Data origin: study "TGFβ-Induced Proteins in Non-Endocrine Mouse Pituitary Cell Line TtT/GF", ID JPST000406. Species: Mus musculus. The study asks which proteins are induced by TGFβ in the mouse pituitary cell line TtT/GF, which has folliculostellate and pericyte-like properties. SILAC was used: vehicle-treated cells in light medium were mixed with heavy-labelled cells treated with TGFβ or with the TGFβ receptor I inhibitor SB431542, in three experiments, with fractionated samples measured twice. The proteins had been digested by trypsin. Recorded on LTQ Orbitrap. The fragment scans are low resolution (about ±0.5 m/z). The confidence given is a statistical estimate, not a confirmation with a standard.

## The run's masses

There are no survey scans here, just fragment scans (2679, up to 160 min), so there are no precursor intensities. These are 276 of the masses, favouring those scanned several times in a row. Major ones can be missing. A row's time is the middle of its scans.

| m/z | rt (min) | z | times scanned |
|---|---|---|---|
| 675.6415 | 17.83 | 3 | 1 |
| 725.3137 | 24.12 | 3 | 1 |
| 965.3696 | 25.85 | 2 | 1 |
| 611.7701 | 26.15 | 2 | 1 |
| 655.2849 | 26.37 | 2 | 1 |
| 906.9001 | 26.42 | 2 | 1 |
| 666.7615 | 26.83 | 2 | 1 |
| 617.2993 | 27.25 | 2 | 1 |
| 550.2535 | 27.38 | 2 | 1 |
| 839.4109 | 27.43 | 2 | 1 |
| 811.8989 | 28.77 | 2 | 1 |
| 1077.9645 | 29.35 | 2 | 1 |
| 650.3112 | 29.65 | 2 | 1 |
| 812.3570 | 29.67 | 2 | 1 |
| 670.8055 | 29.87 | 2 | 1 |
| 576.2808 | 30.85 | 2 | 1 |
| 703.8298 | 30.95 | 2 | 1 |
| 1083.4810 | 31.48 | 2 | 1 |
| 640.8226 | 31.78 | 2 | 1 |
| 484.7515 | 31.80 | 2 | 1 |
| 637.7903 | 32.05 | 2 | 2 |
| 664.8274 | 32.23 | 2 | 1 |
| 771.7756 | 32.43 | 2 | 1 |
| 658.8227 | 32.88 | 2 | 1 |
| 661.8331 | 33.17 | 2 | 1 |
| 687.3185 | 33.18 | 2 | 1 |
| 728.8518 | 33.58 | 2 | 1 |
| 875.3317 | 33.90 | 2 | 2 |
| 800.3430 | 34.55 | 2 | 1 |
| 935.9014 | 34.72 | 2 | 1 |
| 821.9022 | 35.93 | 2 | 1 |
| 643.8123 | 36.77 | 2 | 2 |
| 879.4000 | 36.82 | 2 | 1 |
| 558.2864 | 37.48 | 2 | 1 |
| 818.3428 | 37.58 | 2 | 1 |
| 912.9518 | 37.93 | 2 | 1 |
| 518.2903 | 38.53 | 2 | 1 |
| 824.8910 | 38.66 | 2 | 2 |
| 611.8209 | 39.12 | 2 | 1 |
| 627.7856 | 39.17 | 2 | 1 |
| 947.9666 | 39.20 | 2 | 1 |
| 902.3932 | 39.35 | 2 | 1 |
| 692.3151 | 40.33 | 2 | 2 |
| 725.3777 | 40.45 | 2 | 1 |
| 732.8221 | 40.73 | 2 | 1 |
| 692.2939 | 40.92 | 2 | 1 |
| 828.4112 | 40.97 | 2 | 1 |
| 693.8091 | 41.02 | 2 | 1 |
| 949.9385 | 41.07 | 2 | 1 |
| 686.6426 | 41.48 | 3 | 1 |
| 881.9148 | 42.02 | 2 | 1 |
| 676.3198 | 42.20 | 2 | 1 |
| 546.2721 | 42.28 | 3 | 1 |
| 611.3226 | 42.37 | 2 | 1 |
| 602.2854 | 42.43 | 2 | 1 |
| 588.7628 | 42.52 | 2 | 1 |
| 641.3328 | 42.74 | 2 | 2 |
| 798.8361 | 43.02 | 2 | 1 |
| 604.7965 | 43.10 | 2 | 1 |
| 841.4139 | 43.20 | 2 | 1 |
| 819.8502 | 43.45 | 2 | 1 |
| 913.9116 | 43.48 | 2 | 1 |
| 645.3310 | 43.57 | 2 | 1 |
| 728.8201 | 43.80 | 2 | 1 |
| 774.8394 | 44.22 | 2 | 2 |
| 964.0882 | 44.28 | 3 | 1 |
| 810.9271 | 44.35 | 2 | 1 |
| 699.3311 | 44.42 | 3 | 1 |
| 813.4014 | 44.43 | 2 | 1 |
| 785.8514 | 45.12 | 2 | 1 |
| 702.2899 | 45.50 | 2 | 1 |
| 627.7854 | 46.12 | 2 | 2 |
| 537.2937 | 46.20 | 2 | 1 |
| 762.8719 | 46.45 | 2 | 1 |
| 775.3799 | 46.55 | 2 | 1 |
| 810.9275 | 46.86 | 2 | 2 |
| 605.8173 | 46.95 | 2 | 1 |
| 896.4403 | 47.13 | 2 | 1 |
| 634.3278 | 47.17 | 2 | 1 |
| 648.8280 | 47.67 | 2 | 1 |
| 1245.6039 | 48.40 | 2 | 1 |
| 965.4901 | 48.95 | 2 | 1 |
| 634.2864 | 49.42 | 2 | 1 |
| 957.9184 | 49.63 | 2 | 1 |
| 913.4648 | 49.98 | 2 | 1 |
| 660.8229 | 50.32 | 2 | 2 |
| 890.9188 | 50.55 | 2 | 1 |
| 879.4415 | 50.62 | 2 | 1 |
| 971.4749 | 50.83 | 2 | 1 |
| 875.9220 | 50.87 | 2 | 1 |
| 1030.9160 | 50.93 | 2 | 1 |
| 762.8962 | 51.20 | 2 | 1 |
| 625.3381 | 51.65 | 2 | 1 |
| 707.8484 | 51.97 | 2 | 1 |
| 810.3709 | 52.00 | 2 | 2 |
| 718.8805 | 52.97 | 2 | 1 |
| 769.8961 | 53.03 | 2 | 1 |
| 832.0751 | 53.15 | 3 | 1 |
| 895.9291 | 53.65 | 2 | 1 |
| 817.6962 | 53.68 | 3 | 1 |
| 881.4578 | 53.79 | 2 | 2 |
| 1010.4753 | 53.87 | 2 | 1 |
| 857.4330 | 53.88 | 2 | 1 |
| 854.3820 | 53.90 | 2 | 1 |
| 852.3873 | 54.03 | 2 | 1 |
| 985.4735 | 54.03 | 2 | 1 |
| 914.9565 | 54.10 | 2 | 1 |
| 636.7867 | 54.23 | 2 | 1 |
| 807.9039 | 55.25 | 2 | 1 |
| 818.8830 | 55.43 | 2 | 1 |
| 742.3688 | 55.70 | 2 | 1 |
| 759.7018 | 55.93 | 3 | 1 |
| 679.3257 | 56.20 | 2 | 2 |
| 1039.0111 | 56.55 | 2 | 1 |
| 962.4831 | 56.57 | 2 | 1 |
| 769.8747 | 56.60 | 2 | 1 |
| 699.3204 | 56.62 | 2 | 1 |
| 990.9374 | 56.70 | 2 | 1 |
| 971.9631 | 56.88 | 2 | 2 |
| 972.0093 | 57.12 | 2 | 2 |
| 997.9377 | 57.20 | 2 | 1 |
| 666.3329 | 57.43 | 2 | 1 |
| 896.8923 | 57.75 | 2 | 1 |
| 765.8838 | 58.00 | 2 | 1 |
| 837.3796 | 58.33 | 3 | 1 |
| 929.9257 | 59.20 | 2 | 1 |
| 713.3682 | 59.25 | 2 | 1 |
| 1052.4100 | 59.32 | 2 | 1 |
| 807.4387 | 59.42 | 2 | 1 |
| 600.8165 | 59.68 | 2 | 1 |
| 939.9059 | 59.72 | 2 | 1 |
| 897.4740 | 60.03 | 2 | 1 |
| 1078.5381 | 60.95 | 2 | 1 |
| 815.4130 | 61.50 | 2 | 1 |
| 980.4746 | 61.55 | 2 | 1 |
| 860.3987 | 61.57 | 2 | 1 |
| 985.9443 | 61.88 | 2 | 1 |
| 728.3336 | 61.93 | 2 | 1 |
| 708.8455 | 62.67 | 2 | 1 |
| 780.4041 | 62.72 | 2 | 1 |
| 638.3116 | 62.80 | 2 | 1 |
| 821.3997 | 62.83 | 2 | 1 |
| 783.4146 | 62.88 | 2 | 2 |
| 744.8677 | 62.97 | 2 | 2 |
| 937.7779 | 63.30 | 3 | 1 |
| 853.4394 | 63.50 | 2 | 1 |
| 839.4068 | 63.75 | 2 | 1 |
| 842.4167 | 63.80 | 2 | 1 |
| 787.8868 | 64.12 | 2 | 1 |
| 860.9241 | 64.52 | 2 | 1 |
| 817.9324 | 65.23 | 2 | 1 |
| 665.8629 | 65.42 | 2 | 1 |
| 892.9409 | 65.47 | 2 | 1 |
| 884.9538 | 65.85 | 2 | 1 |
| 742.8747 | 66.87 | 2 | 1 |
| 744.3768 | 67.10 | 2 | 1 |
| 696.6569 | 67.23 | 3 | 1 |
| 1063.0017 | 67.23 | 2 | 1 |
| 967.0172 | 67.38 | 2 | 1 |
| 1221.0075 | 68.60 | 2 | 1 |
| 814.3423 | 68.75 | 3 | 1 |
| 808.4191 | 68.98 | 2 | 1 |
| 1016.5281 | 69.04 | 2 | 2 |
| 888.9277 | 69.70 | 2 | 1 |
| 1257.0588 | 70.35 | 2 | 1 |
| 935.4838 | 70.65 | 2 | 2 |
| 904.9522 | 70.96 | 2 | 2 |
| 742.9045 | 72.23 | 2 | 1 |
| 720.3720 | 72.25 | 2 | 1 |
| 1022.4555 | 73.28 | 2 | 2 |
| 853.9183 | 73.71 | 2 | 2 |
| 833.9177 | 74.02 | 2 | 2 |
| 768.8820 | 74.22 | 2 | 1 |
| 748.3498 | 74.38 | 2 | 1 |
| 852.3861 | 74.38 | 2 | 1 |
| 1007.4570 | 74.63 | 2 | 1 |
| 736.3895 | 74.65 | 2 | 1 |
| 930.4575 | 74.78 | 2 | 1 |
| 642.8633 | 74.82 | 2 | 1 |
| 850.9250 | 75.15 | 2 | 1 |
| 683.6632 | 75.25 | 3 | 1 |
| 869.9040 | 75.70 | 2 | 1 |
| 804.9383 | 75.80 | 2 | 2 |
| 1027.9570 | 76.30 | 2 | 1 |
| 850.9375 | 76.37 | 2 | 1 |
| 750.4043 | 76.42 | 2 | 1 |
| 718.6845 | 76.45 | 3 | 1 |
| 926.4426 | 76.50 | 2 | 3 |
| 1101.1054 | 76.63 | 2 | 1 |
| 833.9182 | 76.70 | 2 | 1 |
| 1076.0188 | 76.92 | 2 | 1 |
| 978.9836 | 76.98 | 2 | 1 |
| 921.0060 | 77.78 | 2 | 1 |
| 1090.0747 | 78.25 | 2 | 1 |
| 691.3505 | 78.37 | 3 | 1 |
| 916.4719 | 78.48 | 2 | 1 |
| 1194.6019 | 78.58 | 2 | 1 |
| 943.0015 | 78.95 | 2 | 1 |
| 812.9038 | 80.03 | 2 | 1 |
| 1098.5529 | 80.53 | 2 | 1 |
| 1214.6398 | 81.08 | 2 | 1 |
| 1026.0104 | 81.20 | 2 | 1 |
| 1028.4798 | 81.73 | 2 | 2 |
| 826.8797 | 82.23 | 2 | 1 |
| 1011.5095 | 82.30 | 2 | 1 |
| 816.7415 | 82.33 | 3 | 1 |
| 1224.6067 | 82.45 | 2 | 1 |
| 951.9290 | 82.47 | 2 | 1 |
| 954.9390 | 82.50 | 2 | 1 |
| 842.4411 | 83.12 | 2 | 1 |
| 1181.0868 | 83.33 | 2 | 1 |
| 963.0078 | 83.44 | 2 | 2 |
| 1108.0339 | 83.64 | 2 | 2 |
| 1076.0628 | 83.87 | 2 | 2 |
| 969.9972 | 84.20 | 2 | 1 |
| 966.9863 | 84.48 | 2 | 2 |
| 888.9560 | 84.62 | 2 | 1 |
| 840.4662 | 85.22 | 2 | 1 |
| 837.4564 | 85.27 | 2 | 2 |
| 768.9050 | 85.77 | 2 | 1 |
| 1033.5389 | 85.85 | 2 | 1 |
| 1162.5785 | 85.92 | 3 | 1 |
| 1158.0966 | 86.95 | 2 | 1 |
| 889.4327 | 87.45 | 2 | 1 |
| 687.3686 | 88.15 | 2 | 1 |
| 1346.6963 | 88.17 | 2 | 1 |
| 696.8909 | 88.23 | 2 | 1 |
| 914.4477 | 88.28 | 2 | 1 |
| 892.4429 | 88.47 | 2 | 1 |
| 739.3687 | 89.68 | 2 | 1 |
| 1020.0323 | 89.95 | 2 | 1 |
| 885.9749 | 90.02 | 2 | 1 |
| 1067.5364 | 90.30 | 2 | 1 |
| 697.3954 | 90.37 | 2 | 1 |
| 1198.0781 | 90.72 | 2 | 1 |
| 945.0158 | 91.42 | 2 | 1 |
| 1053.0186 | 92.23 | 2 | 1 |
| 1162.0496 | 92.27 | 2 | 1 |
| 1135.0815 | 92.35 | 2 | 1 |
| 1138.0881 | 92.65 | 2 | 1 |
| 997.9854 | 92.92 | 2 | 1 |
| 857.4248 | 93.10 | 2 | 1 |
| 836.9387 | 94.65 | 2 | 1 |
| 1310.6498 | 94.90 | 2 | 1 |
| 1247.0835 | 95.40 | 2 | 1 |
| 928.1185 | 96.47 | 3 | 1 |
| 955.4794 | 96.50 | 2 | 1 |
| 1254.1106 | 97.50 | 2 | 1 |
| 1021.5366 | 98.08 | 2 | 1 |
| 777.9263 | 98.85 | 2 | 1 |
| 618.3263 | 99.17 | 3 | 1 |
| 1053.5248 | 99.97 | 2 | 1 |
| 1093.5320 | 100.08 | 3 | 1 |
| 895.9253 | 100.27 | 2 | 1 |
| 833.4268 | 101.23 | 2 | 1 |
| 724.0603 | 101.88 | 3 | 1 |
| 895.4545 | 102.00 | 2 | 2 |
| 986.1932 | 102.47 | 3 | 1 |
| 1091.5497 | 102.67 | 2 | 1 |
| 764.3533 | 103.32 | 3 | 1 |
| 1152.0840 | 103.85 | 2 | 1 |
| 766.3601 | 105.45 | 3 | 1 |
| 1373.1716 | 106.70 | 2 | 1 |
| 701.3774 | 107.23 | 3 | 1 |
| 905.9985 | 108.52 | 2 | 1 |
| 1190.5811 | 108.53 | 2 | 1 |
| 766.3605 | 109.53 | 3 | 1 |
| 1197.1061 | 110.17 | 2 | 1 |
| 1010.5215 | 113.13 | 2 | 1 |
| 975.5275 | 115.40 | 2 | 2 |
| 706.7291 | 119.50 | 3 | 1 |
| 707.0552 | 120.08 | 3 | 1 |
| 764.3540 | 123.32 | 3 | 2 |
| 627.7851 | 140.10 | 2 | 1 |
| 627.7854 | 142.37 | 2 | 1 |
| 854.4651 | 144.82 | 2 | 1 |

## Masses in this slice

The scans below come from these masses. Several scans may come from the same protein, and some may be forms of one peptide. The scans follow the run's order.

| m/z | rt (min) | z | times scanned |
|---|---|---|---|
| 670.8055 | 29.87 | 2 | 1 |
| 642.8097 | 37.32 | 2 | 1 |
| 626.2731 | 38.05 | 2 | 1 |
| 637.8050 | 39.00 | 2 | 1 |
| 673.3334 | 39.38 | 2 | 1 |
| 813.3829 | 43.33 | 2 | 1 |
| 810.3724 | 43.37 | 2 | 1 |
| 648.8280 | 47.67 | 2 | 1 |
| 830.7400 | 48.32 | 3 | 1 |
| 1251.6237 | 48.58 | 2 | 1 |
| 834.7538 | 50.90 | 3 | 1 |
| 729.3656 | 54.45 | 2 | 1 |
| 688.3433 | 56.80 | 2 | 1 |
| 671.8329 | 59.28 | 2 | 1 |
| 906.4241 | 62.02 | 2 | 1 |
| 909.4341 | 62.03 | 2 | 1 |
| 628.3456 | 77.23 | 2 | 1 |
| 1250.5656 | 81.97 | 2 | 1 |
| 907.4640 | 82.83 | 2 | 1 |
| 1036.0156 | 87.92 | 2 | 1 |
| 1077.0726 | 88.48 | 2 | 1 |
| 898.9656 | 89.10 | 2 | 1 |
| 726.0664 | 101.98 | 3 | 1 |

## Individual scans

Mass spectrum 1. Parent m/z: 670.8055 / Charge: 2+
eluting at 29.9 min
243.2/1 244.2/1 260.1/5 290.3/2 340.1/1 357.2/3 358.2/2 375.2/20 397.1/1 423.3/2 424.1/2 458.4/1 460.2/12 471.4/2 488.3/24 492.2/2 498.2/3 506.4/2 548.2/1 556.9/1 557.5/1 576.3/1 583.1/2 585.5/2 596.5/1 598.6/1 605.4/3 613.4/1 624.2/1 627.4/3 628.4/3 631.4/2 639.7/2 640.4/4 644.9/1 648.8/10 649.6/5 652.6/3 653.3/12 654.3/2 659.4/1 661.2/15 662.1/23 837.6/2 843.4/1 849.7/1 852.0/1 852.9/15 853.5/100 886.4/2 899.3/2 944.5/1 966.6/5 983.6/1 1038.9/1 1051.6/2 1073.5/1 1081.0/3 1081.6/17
Explained peaks:
260.1 b2
357.2 b3-H2O
375.2 b3
460.2 a4
471.4 b4-NH3
488.3 b4
498.2 y4
605.4 y10(2+)
627.4 y5
662.1 precursor-H2O(2+)
853.5 y7
966.6 y8
1081.6 y9
Possible sequences:
  MQDIPEETESR[+6.0201] (99%)

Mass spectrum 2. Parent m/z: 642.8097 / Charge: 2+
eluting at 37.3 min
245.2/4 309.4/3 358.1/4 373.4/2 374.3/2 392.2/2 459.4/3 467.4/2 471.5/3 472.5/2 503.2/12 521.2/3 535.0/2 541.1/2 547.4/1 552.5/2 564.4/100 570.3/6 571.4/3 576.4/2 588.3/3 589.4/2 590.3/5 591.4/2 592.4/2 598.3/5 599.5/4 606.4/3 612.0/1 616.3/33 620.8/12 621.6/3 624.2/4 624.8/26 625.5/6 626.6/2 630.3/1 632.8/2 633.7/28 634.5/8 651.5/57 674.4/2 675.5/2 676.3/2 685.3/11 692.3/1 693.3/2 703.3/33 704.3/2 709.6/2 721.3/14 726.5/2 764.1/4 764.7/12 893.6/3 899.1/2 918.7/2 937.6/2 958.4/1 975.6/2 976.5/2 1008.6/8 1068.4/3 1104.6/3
Explained peaks:
309.4 y2
374.3 b3-H2O
467.4 y4
503.2 b4-H2O
521.2 b4
564.4 y5
606.4 a5
616.3 b5-H2O
651.5 y6
703.3 b6-H2O
704.3 b6-H2O iso1
721.3 b6
764.7 y7
893.6 y8
976.5 b9
1008.6 y9
1104.6 b10
Possible sequences:
  EFDELSPSAQR[+6.0201] (99%)

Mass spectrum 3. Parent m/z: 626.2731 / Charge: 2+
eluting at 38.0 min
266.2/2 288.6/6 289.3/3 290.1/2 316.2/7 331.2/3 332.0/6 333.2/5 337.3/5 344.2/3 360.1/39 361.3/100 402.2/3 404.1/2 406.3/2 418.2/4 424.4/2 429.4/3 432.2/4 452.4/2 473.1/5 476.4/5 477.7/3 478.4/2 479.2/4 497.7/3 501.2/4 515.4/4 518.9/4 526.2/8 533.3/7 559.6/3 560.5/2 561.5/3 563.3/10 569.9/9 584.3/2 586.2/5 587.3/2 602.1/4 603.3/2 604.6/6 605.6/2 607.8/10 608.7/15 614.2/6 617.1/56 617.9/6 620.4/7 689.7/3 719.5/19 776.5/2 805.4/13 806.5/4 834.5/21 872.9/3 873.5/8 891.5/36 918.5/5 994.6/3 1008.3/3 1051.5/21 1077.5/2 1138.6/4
Explained peaks:
344.2 y2-NH3
360.1 y6(2+)
361.3 y2
476.4 y3
515.4 b5-H2O
526.2 y9(2+)
533.3 b5
563.3 y4
569.9 y10(2+)
617.1 precursor-H2O(2+)
620.4 y5
719.5 y6
776.5 b8
834.5 y7
873.5 b9-H2O
891.5 b9
994.6 y8
1051.5 y9
1077.5 b10
1138.6 y10
Possible sequences:
  LSGC[+57.0215]DVGSDWR (99%)

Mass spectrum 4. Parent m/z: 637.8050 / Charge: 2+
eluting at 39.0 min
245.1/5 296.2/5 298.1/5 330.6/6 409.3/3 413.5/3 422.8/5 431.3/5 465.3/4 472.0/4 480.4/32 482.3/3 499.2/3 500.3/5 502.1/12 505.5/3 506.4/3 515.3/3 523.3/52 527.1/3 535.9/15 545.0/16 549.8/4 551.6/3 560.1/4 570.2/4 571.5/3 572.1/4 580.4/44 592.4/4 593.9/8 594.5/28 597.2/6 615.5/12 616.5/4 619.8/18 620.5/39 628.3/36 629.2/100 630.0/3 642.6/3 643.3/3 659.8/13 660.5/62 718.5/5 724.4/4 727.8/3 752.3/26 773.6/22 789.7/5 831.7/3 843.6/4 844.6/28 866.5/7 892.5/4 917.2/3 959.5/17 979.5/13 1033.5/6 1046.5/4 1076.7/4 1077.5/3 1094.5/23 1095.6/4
Explained peaks:
296.2 y2
298.1 b3-H2O
409.3 y3
431.3 b4
480.4 y8(2+)
502.1 b5
523.3 y4
535.9 y9-H2O(2+)
545.0 y9(2+)
580.4 y10(2+)
615.5 b6
616.5 b6 iso1
629.2 precursor-H2O(2+)
643.3 y5-NH3
660.5 y5
752.3 b7
773.6 y6
844.6 y7
866.5 b8
959.5 y8
979.5 b9
1094.5 b10
1095.6 b10 iso1
Possible sequences:
  DAEDALHNLDR[+6.0201] (99%)

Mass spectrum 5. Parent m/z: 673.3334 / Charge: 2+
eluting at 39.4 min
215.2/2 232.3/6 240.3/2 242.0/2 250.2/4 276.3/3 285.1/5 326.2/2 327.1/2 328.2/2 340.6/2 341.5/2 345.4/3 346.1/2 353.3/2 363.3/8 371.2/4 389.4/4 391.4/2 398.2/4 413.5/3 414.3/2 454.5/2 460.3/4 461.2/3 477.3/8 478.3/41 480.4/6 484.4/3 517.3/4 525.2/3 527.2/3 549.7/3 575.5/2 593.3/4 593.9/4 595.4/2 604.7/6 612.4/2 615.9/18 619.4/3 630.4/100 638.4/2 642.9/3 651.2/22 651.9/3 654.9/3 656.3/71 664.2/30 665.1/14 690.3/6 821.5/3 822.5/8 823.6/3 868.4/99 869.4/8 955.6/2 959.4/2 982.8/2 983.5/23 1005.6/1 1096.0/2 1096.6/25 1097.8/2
Explained peaks:
250.2 b2
345.4 b3-H2O
363.3 b3
460.3 b4-H2O
478.3 b4
615.9 y10(2+)
656.3 y5
664.2 precursor-H2O(2+)
690.3 b6
821.5 b7
868.4 y7
869.4 y7 iso1
983.5 y8
1096.6 y9
1097.8 y9 iso1
Possible sequences:
  DK[+6.0201]LDPDMALC[+57.0215]R[+6.0201] (99%)

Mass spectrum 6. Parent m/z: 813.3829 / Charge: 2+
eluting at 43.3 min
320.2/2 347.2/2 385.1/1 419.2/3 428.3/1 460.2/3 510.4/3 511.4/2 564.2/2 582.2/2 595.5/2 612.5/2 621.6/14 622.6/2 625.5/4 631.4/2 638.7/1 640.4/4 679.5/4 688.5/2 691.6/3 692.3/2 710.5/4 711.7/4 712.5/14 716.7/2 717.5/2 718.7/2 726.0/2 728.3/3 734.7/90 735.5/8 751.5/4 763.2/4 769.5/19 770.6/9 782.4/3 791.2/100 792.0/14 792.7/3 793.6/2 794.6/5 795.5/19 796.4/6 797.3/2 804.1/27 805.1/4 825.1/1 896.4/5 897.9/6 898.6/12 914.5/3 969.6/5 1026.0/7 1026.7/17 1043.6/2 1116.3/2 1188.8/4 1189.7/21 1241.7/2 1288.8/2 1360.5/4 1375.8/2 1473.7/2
Explained peaks:
320.2 b3-H2O
419.2 b4-H2O
510.4 y4
625.5 y5
679.5 y13-H2O(2+)
710.5 b7-H2O
712.5 y6
794.6 y7-NH3
898.6 y8
914.5 b9
969.6 y9
1026.7 y10
1189.7 y11
Possible sequences:
  YSSVYGASVSDEDLK[+6.0201] (99%)

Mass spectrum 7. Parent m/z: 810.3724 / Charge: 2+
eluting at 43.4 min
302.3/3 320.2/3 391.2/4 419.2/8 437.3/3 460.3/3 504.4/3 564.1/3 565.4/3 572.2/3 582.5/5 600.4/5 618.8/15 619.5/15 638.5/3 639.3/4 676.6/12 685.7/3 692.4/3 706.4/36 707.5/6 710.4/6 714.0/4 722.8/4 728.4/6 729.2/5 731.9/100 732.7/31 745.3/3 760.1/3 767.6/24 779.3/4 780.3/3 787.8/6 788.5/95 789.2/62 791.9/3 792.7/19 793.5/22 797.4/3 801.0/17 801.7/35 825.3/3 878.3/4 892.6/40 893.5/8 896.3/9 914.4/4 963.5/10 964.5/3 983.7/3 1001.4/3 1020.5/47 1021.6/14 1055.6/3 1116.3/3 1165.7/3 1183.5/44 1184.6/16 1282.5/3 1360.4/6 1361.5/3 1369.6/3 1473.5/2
Relative to scan 6, this peptide measures about 6.02 Da lighter. Shared peaks include that scan's b9. Moved by the same mass: scan 6's y4 to 504.4, y5 to 619.5, y6 to 706.4, y8 to 892.6, y9 to 963.5.
Explained peaks:
320.2 b3-H2O
419.2 b4-H2O
437.3 b4
504.4 y4
572.2 a5
582.5 b5-H2O
600.4 b5
619.5 y5
639.3 b6-H2O
676.6 y13-H2O(2+)
706.4 y6
707.5 y6 iso1
710.4 b7-H2O
728.4 b7
788.5 y7-NH3
797.4 b8-H2O
801.7 precursor-H2O(2+)
892.6 y8
893.5 y8 iso1
896.3 b9-H2O
914.4 b9
963.5 y9
964.5 y9 iso1
1001.4 b10
1020.5 y10
1021.6 y10 iso1
1165.7 y11-H2O
1183.5 y11
1184.6 y11 iso1
1282.5 y12
1360.4 b13
1361.5 b13 iso1
1369.6 y13
Possible sequences:
  YSSVYGASVSDEDLK (99%)

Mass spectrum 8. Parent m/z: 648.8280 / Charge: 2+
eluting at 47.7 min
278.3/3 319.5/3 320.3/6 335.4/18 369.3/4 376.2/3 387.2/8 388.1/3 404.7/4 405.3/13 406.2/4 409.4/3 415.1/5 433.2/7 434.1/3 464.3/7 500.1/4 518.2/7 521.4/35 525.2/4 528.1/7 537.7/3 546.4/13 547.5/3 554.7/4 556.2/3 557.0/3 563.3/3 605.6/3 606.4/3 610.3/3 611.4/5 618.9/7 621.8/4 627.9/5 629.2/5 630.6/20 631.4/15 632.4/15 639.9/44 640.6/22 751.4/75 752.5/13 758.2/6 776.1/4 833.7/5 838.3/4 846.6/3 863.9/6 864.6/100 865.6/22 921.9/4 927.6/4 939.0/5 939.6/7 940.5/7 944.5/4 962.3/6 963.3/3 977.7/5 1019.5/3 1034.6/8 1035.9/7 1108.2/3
Explained peaks:
278.3 y2
320.3 b3
335.4 y3
376.2 y7(2+)
405.3 a4
433.2 b4
434.1 b4 iso1
464.3 y4
521.4 y5
546.4 b5
547.5 b5 iso1
632.4 y6-H2O
639.9 precursor-H2O(2+)
751.4 y7
752.5 y7 iso1
846.6 y8-H2O
864.6 y8
865.6 y8 iso1
944.5 b9-H2O
977.7 y9
1019.5 b10
1034.6 y10
Possible sequences:
  FDGILTEGEGPR[+6.0201] (99%)

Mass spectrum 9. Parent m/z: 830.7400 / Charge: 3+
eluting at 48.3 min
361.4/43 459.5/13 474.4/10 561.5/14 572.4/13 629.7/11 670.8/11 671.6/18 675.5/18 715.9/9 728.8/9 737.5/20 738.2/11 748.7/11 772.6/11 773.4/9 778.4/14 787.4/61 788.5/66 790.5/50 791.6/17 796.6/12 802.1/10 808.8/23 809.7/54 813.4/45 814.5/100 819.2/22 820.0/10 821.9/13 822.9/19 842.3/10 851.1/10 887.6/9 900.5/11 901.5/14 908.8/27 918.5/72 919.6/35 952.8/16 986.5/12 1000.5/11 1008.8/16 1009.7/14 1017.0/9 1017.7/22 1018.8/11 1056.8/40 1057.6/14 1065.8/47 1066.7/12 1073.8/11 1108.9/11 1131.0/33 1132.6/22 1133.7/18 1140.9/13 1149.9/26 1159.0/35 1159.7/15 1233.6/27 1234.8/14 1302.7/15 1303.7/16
Explained peaks:
361.4 y3
459.5 b4
474.4 y4
561.5 y5
629.7 b11(2+)
675.5 y6
737.5 b13(2+)
772.6 y7-H2O
790.5 y7
791.6 y7 iso1
796.6 y14(2+)
851.1 b15(2+)
901.5 y8-NH3
908.8 b16(2+)
918.5 y8
919.6 y8 iso1
952.8 y17(2+)
1017.0 y18(2+)
1017.7 y9
1018.8 y9 iso1
1056.8 b19-H2O(2+)
1065.8 b19(2+)
1131.0 y20(2+)
1132.6 y10
1133.7 y10 iso1
1149.9 b21-H2O(2+)
1159.0 b21(2+)
1233.6 y11
Possible sequences:
  TEIDKPSQMQVTDVQDNSISVR (99%)

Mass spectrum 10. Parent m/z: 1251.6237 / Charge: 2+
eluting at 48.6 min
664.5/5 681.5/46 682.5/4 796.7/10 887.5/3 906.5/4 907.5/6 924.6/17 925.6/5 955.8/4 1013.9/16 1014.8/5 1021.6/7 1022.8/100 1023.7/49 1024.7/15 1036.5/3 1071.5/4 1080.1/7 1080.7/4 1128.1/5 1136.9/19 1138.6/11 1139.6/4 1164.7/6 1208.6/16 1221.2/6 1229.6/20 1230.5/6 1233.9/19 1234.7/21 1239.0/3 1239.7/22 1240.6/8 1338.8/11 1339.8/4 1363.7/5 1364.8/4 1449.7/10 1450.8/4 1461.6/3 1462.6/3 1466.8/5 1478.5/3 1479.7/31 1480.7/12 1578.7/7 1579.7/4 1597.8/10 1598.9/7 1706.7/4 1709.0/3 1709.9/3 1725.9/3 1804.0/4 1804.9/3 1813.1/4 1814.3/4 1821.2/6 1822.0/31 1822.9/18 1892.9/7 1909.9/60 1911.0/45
Explained peaks:
664.5 y6-NH3
681.5 y6
682.5 y6 iso1
796.7 y7
887.5 b8-H2O
906.5 y8-H2O
924.6 y8
925.6 y8 iso1
955.8 y17(2+)
1022.8 y18(2+)
1036.5 b9
1080.1 y19(2+)
1136.9 y20(2+)
1138.6 y10
1139.6 y10 iso1
1164.7 b10
1239.7 y11
1240.6 y11 iso1
1338.8 y12
1339.8 y12 iso1
1449.7 y13-NH3
1450.8 y13-NH3 iso1
1466.8 y13
1479.7 b13
1480.7 b13 iso1
1578.7 b14
1597.8 y14
1598.9 y14 iso1
1706.7 b15
1709.0 y15-NH3
1709.9 y15-NH3 iso1
1725.9 y15
1804.0 b16-H2O
1813.1 y16
1822.0 b16
1822.9 b16 iso1
1892.9 y17-NH3
1909.9 y17
1911.0 y17 iso1
Possible sequences:
  TEIDK[+6.0201]PSQMQVTDVQDNSISVR[+6.0201] (99%)

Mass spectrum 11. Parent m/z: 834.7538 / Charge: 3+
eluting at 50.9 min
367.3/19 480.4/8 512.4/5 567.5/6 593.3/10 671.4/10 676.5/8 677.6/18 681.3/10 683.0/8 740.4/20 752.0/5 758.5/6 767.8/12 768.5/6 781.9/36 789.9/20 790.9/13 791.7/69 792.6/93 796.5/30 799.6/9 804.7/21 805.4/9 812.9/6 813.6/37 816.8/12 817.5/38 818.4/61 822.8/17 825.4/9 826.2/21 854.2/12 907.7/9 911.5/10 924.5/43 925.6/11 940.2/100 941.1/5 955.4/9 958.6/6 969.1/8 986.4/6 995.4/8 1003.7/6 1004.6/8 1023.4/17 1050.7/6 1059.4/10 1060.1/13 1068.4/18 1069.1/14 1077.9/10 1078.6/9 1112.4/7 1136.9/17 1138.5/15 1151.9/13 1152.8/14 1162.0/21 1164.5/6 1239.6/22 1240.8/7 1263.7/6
Same neutral mass as scan 10, at another charge, but 2 min later. Recurring here: scan 10's b10, y6, y7, y8, y10, y11, y17(2+) and y20(2+).
Explained peaks:
367.3 y3
480.4 y4
512.4 y9(2+)
567.5 y5
593.3 b5
681.3 y6
683.0 b12(2+)
740.4 b13(2+)
789.9 b14(2+)
796.5 y7
799.6 y14(2+)
854.2 b15(2+)
911.5 b16(2+)
924.5 y8
925.6 y8 iso1
955.4 y17(2+)
1023.4 y9
1068.4 b19(2+)
1112.4 b20(2+)
1136.9 y20(2+)
1138.5 y10
1162.0 b21(2+)
1164.5 b10
1239.6 y11
1240.8 y11 iso1
1263.7 b11
Possible sequences:
  TEIDK[+6.0201]PSQMQVTDVQDNSISVR[+6.0201] (99%)

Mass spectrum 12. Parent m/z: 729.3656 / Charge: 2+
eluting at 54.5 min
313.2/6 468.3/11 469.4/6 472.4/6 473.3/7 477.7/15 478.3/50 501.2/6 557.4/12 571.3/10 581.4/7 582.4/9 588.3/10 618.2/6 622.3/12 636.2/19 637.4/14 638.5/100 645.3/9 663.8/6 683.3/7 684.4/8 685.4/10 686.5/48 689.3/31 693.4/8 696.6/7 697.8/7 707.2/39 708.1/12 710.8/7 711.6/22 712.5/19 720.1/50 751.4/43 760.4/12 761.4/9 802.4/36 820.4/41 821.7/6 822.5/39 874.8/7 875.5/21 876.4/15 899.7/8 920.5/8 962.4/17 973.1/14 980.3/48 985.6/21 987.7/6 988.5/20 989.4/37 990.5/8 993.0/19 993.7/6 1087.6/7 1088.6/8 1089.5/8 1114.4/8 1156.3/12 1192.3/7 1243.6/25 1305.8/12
Explained peaks:
473.3 b4
478.3 y4
618.2 b5-H2O
622.3 y10(2+)
636.2 b5
638.5 y5
689.3 b6-H2O
707.2 b6
708.1 b6 iso1
720.1 precursor-H2O(2+)
751.4 y6
802.4 b7-H2O
820.4 b7
822.5 y7
962.4 b8-H2O
980.3 b8
985.6 y8
1114.4 y9
1243.6 y10
1305.8 b11
Possible sequences:
  TIEEYAIC[+57.0215]PDLK[+6.0201] (99%)

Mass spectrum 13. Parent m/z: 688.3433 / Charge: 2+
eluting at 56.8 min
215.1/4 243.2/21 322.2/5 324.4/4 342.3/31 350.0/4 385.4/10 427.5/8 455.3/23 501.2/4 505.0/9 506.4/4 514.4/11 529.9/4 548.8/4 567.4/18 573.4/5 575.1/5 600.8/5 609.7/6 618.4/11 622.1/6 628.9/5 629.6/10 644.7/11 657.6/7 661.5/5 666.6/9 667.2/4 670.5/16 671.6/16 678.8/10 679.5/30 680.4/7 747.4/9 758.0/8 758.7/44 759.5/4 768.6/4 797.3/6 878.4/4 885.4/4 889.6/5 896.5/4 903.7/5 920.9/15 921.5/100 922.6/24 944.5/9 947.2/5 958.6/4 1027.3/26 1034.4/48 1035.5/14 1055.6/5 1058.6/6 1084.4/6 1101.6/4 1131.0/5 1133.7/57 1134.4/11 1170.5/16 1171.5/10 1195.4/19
Explained peaks:
215.1 a2
243.2 b2
324.4 b3-H2O
342.3 b3
385.4 y3
427.5 a4
455.3 b4
514.4 y4
567.4 y9(2+)
618.4 b5
629.6 y5
679.5 precursor-H2O(2+)
747.4 b6
758.7 y6
759.5 y6 iso1
921.5 y7
922.6 y7 iso1
1034.4 y8
1035.5 y8 iso1
1133.7 y9
Possible sequences:
  IEVLYEDEGFR[+6.0201] (99%)

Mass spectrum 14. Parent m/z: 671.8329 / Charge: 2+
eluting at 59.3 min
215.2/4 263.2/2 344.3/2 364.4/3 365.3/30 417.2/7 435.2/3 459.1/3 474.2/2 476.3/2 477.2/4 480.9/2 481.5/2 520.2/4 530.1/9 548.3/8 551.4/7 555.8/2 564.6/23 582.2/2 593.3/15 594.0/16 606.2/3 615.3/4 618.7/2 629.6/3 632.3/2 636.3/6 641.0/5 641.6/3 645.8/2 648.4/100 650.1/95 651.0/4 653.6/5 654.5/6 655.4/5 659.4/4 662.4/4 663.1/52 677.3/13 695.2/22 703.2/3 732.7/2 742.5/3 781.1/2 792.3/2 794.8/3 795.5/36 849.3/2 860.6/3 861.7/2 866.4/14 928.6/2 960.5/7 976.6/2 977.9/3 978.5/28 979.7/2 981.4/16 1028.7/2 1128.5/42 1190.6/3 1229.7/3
Explained peaks:
215.2 b2
365.3 y3
476.3 y4-H2O
520.2 a5
530.1 b5-H2O
548.3 b5
551.4 y5
564.6 y10(2+)
615.3 y11(2+)
648.4 y6
663.1 precursor-H2O(2+)
677.3 b6-H2O
695.2 b6
792.3 b7
795.5 y7
866.4 y8
960.5 b9-H2O
978.5 b9
979.7 b9 iso1
981.4 y9
1128.5 y10
1190.6 b11
1229.7 y11
Possible sequences:
  ITFDAFPGEPDK[+6.0201] (99%)

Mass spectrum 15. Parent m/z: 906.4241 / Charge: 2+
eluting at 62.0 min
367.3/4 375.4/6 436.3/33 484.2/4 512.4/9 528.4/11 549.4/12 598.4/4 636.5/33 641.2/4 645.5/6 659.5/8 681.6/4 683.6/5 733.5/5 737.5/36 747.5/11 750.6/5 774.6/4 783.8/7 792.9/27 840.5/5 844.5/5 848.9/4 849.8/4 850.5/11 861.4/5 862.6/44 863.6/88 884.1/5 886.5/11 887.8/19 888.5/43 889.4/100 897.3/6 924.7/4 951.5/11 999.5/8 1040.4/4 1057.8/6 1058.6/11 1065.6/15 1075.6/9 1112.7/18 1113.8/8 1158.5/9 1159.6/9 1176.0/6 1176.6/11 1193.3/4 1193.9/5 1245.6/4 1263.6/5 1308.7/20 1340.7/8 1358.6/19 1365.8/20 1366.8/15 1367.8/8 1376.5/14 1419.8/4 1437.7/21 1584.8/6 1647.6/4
Explained peaks:
375.4 b3
436.3 y3
549.4 y4
636.5 y5
737.5 y6
747.5 b6
792.9 y13(2+)
840.5 y14-H2O(2+)
844.5 b7-NH3
850.5 y7
861.4 b7
951.5 y8
1058.6 b9-NH3
1065.6 y9
1075.6 b9
1158.5 b10-H2O
1176.6 b10
1245.6 b11-H2O
1263.6 b11
1308.7 y11
1358.6 b12-H2O
1419.8 y12-H2O
1437.7 y12
1584.8 y13
Possible sequences:
  NLFEDQNTLTSIC[+57.0215]EK (99%)

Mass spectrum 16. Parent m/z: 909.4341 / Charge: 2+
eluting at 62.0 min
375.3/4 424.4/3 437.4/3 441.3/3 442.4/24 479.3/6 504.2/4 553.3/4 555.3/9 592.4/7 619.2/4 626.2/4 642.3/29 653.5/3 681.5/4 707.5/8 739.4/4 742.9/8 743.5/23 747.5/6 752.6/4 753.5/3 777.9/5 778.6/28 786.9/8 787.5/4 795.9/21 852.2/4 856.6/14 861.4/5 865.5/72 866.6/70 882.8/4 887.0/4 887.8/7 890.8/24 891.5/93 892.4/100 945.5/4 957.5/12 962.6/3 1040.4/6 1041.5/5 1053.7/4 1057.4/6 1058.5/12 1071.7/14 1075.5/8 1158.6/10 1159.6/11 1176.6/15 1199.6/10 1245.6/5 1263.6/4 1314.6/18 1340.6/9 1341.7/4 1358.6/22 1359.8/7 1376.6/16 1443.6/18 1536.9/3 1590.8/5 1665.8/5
Relative to scan 15, this peptide measures about 6.02 Da heavier. Recurring here: that scan's b3, b6, b7, b9, b10 and b11. Moved by the same mass: that scan's y3 to 442.4, y4 to 555.3, y5 to 642.3, y6 to 743.5, y7 to 856.6.
Explained peaks:
375.3 b3
442.4 y3
479.3 y8(2+)
504.2 b4
555.3 y4
619.2 b5
642.3 y5
743.5 y6
747.5 b6
795.9 y13(2+)
856.6 y7
861.4 b7
945.5 b8-NH3
957.5 y8
962.6 b8
1053.7 y9-H2O
1057.4 b9-H2O
1058.5 b9-NH3
1071.7 y9
1075.5 b9
1158.6 b10-H2O
1159.6 b10-NH3
1176.6 b10
1199.6 y10
1245.6 b11-H2O
1263.6 b11
1314.6 y11
1358.6 b12-H2O
1376.6 b12
1443.6 y12
1536.9 b13
1590.8 y13
1665.8 b14
Possible sequences:
  NLFEDQNTLTSIC[+57.0215]EK[+6.0201] (99%)

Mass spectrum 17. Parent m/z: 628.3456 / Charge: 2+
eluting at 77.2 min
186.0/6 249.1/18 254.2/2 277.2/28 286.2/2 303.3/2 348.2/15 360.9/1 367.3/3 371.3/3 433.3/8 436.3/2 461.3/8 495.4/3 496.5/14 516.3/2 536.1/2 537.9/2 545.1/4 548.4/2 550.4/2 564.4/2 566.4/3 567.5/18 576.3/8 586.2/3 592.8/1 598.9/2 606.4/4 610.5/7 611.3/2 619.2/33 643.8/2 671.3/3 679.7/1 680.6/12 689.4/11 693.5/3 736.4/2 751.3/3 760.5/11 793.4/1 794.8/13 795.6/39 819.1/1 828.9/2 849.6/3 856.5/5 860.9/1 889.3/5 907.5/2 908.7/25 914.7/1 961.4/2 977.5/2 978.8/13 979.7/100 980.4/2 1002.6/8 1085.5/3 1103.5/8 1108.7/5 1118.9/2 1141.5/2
Explained peaks:
249.1 a2
254.2 y2
277.2 b2
348.2 b3
367.3 y3
433.3 a4
461.3 b4
496.5 y4
550.4 y5-NH3
567.5 y5
576.3 b5
619.2 precursor-H2O(2+)
680.6 y6
689.4 b6
760.5 b7
795.6 y7
908.7 y8
979.7 y9
1002.6 b9
1103.5 b10
1108.7 y10
Possible sequences:
  FEALDLAELTK[+6.0201] (99%)

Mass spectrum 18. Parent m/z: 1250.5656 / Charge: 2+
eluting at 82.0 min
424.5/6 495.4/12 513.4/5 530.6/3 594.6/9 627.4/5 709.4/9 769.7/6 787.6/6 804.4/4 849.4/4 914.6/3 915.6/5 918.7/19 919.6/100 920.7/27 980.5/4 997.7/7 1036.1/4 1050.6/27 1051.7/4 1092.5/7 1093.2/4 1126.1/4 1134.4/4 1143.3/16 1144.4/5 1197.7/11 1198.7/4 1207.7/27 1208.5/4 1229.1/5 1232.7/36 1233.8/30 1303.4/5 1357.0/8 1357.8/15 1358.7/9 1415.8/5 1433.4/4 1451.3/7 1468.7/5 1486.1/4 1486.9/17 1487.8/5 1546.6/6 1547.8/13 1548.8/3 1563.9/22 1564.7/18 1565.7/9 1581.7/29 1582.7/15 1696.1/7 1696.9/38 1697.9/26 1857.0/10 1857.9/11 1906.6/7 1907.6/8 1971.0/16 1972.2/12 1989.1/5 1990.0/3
Explained peaks:
495.4 y4
513.4 b5-NH3
594.6 y5
627.4 b6-NH3
709.4 y6
804.4 b7
919.6 y8
920.7 y8 iso1
1050.6 y9
1051.7 y9 iso1
1092.5 y18(2+)
1143.3 y19(2+)
1197.7 y10
1198.7 y10 iso1
1357.8 y11
1358.7 y11 iso1
1468.7 y12-H2O
1486.9 y12
1487.8 y12 iso1
1581.7 b13
1582.7 b13 iso1
1696.9 y14
1697.9 y14 iso1
1857.0 y15
1857.9 y15 iso1
1971.0 y16
1972.2 y16 iso1
1989.1 b17-NH3
1990.0 b17-NH3 iso1
Possible sequences:
  TNTNVNC[+57.0215]PIEC[+57.0215]FMPLDVQADR[+6.0201] (99%)

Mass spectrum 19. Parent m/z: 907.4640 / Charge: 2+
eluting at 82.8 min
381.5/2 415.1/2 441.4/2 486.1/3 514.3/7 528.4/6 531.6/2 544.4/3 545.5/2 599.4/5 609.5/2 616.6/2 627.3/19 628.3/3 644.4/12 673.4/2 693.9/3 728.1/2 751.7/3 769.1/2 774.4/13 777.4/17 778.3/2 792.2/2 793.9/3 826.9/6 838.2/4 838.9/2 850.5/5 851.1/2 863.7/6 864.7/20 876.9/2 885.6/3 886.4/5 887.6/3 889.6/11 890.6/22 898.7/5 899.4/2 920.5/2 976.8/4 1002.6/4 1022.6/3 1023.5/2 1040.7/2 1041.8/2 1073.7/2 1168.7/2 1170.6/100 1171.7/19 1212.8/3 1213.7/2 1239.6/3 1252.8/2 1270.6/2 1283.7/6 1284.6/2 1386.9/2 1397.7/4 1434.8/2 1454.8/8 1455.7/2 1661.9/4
Explained peaks:
514.3 b5-NH3
544.4 y4
616.6 a6
627.3 b6-NH3
628.3 b6-NH3 iso1
644.4 b6
673.4 y5
774.4 y6
777.4 y14(2+)
851.1 y15(2+)
898.7 precursor-H2O(2+)
1002.6 y8
1022.6 b10-H2O
1170.6 y10
1171.7 y10 iso1
1283.7 y11
1284.6 y11 iso1
1397.7 y12
1454.8 y13
1455.7 y13 iso1
1661.9 b15
Possible sequences:
  LFVGNLPADITEDEFK[+6.0201] (99%)

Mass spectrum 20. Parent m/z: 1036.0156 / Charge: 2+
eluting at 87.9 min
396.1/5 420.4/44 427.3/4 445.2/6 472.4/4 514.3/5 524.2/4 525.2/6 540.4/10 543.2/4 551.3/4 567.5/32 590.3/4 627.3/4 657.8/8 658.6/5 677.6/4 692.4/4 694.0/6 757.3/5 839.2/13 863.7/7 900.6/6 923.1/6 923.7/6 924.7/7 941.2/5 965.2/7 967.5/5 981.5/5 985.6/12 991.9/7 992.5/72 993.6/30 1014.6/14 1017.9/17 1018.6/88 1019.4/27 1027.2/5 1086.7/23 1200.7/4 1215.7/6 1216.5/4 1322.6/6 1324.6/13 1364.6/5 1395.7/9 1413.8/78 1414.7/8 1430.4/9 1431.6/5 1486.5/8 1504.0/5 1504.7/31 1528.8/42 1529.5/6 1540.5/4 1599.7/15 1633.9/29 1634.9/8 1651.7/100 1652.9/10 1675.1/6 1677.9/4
Explained peaks:
420.4 y4
472.4 b5
525.2 b6-H2O
543.2 b6
567.5 y5
900.6 y16(2+)
923.7 y8
965.2 y17(2+)
967.5 b10-H2O
985.6 b10
1027.2 precursor-H2O(2+)
1086.7 y9
1215.7 y10
1395.7 y12-H2O
1413.8 y12
1414.7 y12 iso1
1504.7 b14
1528.8 y13
1599.7 y14
1633.9 b15-H2O
1634.9 b15-H2O iso1
1651.7 b15
1652.9 b15 iso1
Possible sequences:
  AAESLADPTEYENLFPGLK[+6.0201] (99%)

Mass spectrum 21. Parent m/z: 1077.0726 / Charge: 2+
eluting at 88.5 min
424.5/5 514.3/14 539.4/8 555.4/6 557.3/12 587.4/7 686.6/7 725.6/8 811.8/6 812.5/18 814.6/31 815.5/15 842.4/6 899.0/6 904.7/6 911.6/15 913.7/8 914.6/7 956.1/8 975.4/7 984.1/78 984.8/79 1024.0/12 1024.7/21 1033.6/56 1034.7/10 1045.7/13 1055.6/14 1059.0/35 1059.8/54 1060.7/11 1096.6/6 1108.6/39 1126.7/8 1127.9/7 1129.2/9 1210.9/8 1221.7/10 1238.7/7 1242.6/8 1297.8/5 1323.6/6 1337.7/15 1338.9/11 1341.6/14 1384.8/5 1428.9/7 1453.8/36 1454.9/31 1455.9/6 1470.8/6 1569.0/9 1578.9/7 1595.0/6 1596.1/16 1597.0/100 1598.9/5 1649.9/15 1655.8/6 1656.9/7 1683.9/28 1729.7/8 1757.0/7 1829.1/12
Explained peaks:
424.5 y4
539.4 b5-H2O
555.4 y5
557.3 b5
725.6 y7
812.5 y8
842.4 y17(2+)
899.0 y18(2+)
911.6 y9
956.1 y19(2+)
1024.7 y10
1210.9 y12
1242.6 b12
1297.8 y13
1323.6 b13-H2O
1341.6 b13
1384.8 y14
1428.9 b14
1578.9 y16-H2O
1597.0 y16
1598.9 b16
1683.9 y17
1729.7 b17
1829.1 b18
Possible sequences:
  EINLSPDSSSVIVSGLMVATK[+6.0201] (99%)

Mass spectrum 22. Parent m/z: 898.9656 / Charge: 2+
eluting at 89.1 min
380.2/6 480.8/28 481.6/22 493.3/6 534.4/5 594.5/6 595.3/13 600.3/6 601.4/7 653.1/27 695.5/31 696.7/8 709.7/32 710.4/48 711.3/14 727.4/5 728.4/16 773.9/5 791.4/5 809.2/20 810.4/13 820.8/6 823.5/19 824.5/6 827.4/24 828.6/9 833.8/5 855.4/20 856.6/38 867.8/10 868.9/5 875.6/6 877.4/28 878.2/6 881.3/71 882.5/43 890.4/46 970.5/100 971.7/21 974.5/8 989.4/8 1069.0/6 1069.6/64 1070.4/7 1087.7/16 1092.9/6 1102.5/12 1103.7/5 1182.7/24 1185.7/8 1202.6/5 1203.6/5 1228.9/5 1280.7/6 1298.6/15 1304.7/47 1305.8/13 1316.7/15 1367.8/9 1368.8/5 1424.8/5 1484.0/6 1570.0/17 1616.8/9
Explained peaks:
595.3 y4
710.4 y5
711.3 y5 iso1
728.4 b7
823.5 y6
824.5 y6 iso1
827.4 b8
828.6 b8 iso1
890.4 precursor-H2O(2+)
970.5 y7
971.7 y7 iso1
974.5 b9
1069.6 y8
1087.7 b10
1182.7 y9
1185.7 b11-NH3
1202.6 b11
1203.6 b11 iso1
1367.8 y11
1368.8 y11 iso1
1570.0 y13
1616.8 b14
Possible sequences:
  VQSDGQIVFIDDWIR[+6.0201] (99%)

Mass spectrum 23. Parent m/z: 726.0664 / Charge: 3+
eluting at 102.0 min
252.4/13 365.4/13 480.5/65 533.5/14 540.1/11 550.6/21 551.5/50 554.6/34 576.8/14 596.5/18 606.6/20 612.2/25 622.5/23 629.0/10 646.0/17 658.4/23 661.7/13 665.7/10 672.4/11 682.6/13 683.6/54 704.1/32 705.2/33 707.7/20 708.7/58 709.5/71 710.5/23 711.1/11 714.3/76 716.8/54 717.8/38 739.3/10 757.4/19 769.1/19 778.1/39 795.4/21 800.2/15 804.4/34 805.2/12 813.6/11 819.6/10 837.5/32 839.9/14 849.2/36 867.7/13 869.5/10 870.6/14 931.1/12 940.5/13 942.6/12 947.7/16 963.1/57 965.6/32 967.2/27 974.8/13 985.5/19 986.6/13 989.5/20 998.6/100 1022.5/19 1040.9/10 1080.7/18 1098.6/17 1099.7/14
Explained peaks:
252.4 y2
365.4 y3
480.5 y4
533.5 y5-H2O
540.1 y10(2+)
551.5 y5
596.5 y11(2+)
606.6 b11(2+)
622.5 y6
646.0 y12(2+)
658.4 b6
661.7 b12-H2O(2+)
709.5 y7
769.1 b14-H2O(2+)
778.1 b14(2+)
813.6 b15(2+)
819.6 y8-H2O
837.5 y8
849.2 b16(2+)
867.7 y16(2+)
869.5 b8-NH3
963.1 b18(2+)
965.6 y9
974.8 y18(2+)
998.6 b19(2+)
1080.7 b10-H2O
Possible sequences:
  VETLSQVEVILQQSAADIAR[+6.0201] (99%)

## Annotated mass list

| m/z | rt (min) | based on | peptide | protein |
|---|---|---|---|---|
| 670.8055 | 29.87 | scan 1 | MQDIPEETESR[+6.0201] | Arhgef2 |
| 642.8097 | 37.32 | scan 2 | EFDELSPSAQR[+6.0201] | Atp2a2 |
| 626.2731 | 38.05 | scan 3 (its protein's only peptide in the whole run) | LSGC[+57.0215]DVGSDWR | H2-D1 (rests on one peptide) |
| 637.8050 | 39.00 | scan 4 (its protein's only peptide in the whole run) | DAEDALHNLDR[+6.0201] | Srsf10 (rests on one peptide) |
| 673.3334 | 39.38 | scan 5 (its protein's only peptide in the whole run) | DK[+6.0201]LDPDMALC[+57.0215]R[+6.0201] | Plod2 (rests on one peptide) |
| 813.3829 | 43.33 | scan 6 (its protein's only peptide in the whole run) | YSSVYGASVSDEDLK[+6.0201] | Chchd3 (rests on one peptide) |
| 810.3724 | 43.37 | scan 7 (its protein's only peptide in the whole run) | YSSVYGASVSDEDLK | Chchd3 (rests on one peptide) |
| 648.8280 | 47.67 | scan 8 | FDGILTEGEGPR[+6.0201] | Ero1a |
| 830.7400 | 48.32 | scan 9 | TEIDKPSQMQVTDVQDNSISVR | Fn1 |
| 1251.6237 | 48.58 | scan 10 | TEIDK[+6.0201]PSQMQVTDVQDNSISVR[+6.0201] | Fn1 |
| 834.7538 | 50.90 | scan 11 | TEIDK[+6.0201]PSQMQVTDVQDNSISVR[+6.0201] | Fn1 |
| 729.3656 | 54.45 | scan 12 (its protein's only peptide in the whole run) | TIEEYAIC[+57.0215]PDLK[+6.0201] | Pgm1 (rests on one peptide) |
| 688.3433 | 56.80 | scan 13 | IEVLYEDEGFR[+6.0201] | Psmd1 |
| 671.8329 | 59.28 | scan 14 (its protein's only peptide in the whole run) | ITFDAFPGEPDK[+6.0201] | Aimp1 (rests on one peptide) |
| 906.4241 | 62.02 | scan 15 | NLFEDQNTLTSIC[+57.0215]EK | Cse1l |
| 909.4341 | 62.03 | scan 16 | NLFEDQNTLTSIC[+57.0215]EK[+6.0201] | Cse1l |
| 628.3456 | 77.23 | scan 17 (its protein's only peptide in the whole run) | FEALDLAELTK[+6.0201] | Fundc2 (rests on one peptide) |
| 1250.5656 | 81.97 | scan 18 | TNTNVNC[+57.0215]PIEC[+57.0215]FMPLDVQADR[+6.0201] | Fn1 |
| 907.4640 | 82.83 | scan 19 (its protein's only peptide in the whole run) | LFVGNLPADITEDEFK[+6.0201] | Sfpq (rests on one peptide) |
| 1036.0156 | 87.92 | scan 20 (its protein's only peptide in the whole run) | AAESLADPTEYENLFPGLK[+6.0201] | Copb2 (rests on one peptide) |
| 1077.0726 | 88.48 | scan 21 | EINLSPDSSSVIVSGLMVATK[+6.0201] | Fn1 |
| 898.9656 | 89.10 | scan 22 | VQSDGQIVFIDDWIR[+6.0201] | Dhx9 |
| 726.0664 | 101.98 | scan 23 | VETLSQVEVILQQSAADIAR[+6.0201] | Lamb1 |

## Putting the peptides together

- Scans 9, 10, 11, 18 and 21: 3 peptides of Fibronectin (Fn1, P11276). These scans cover residues 1630-1651, 1857-1877 and 2452-2472 of its 2477 residues.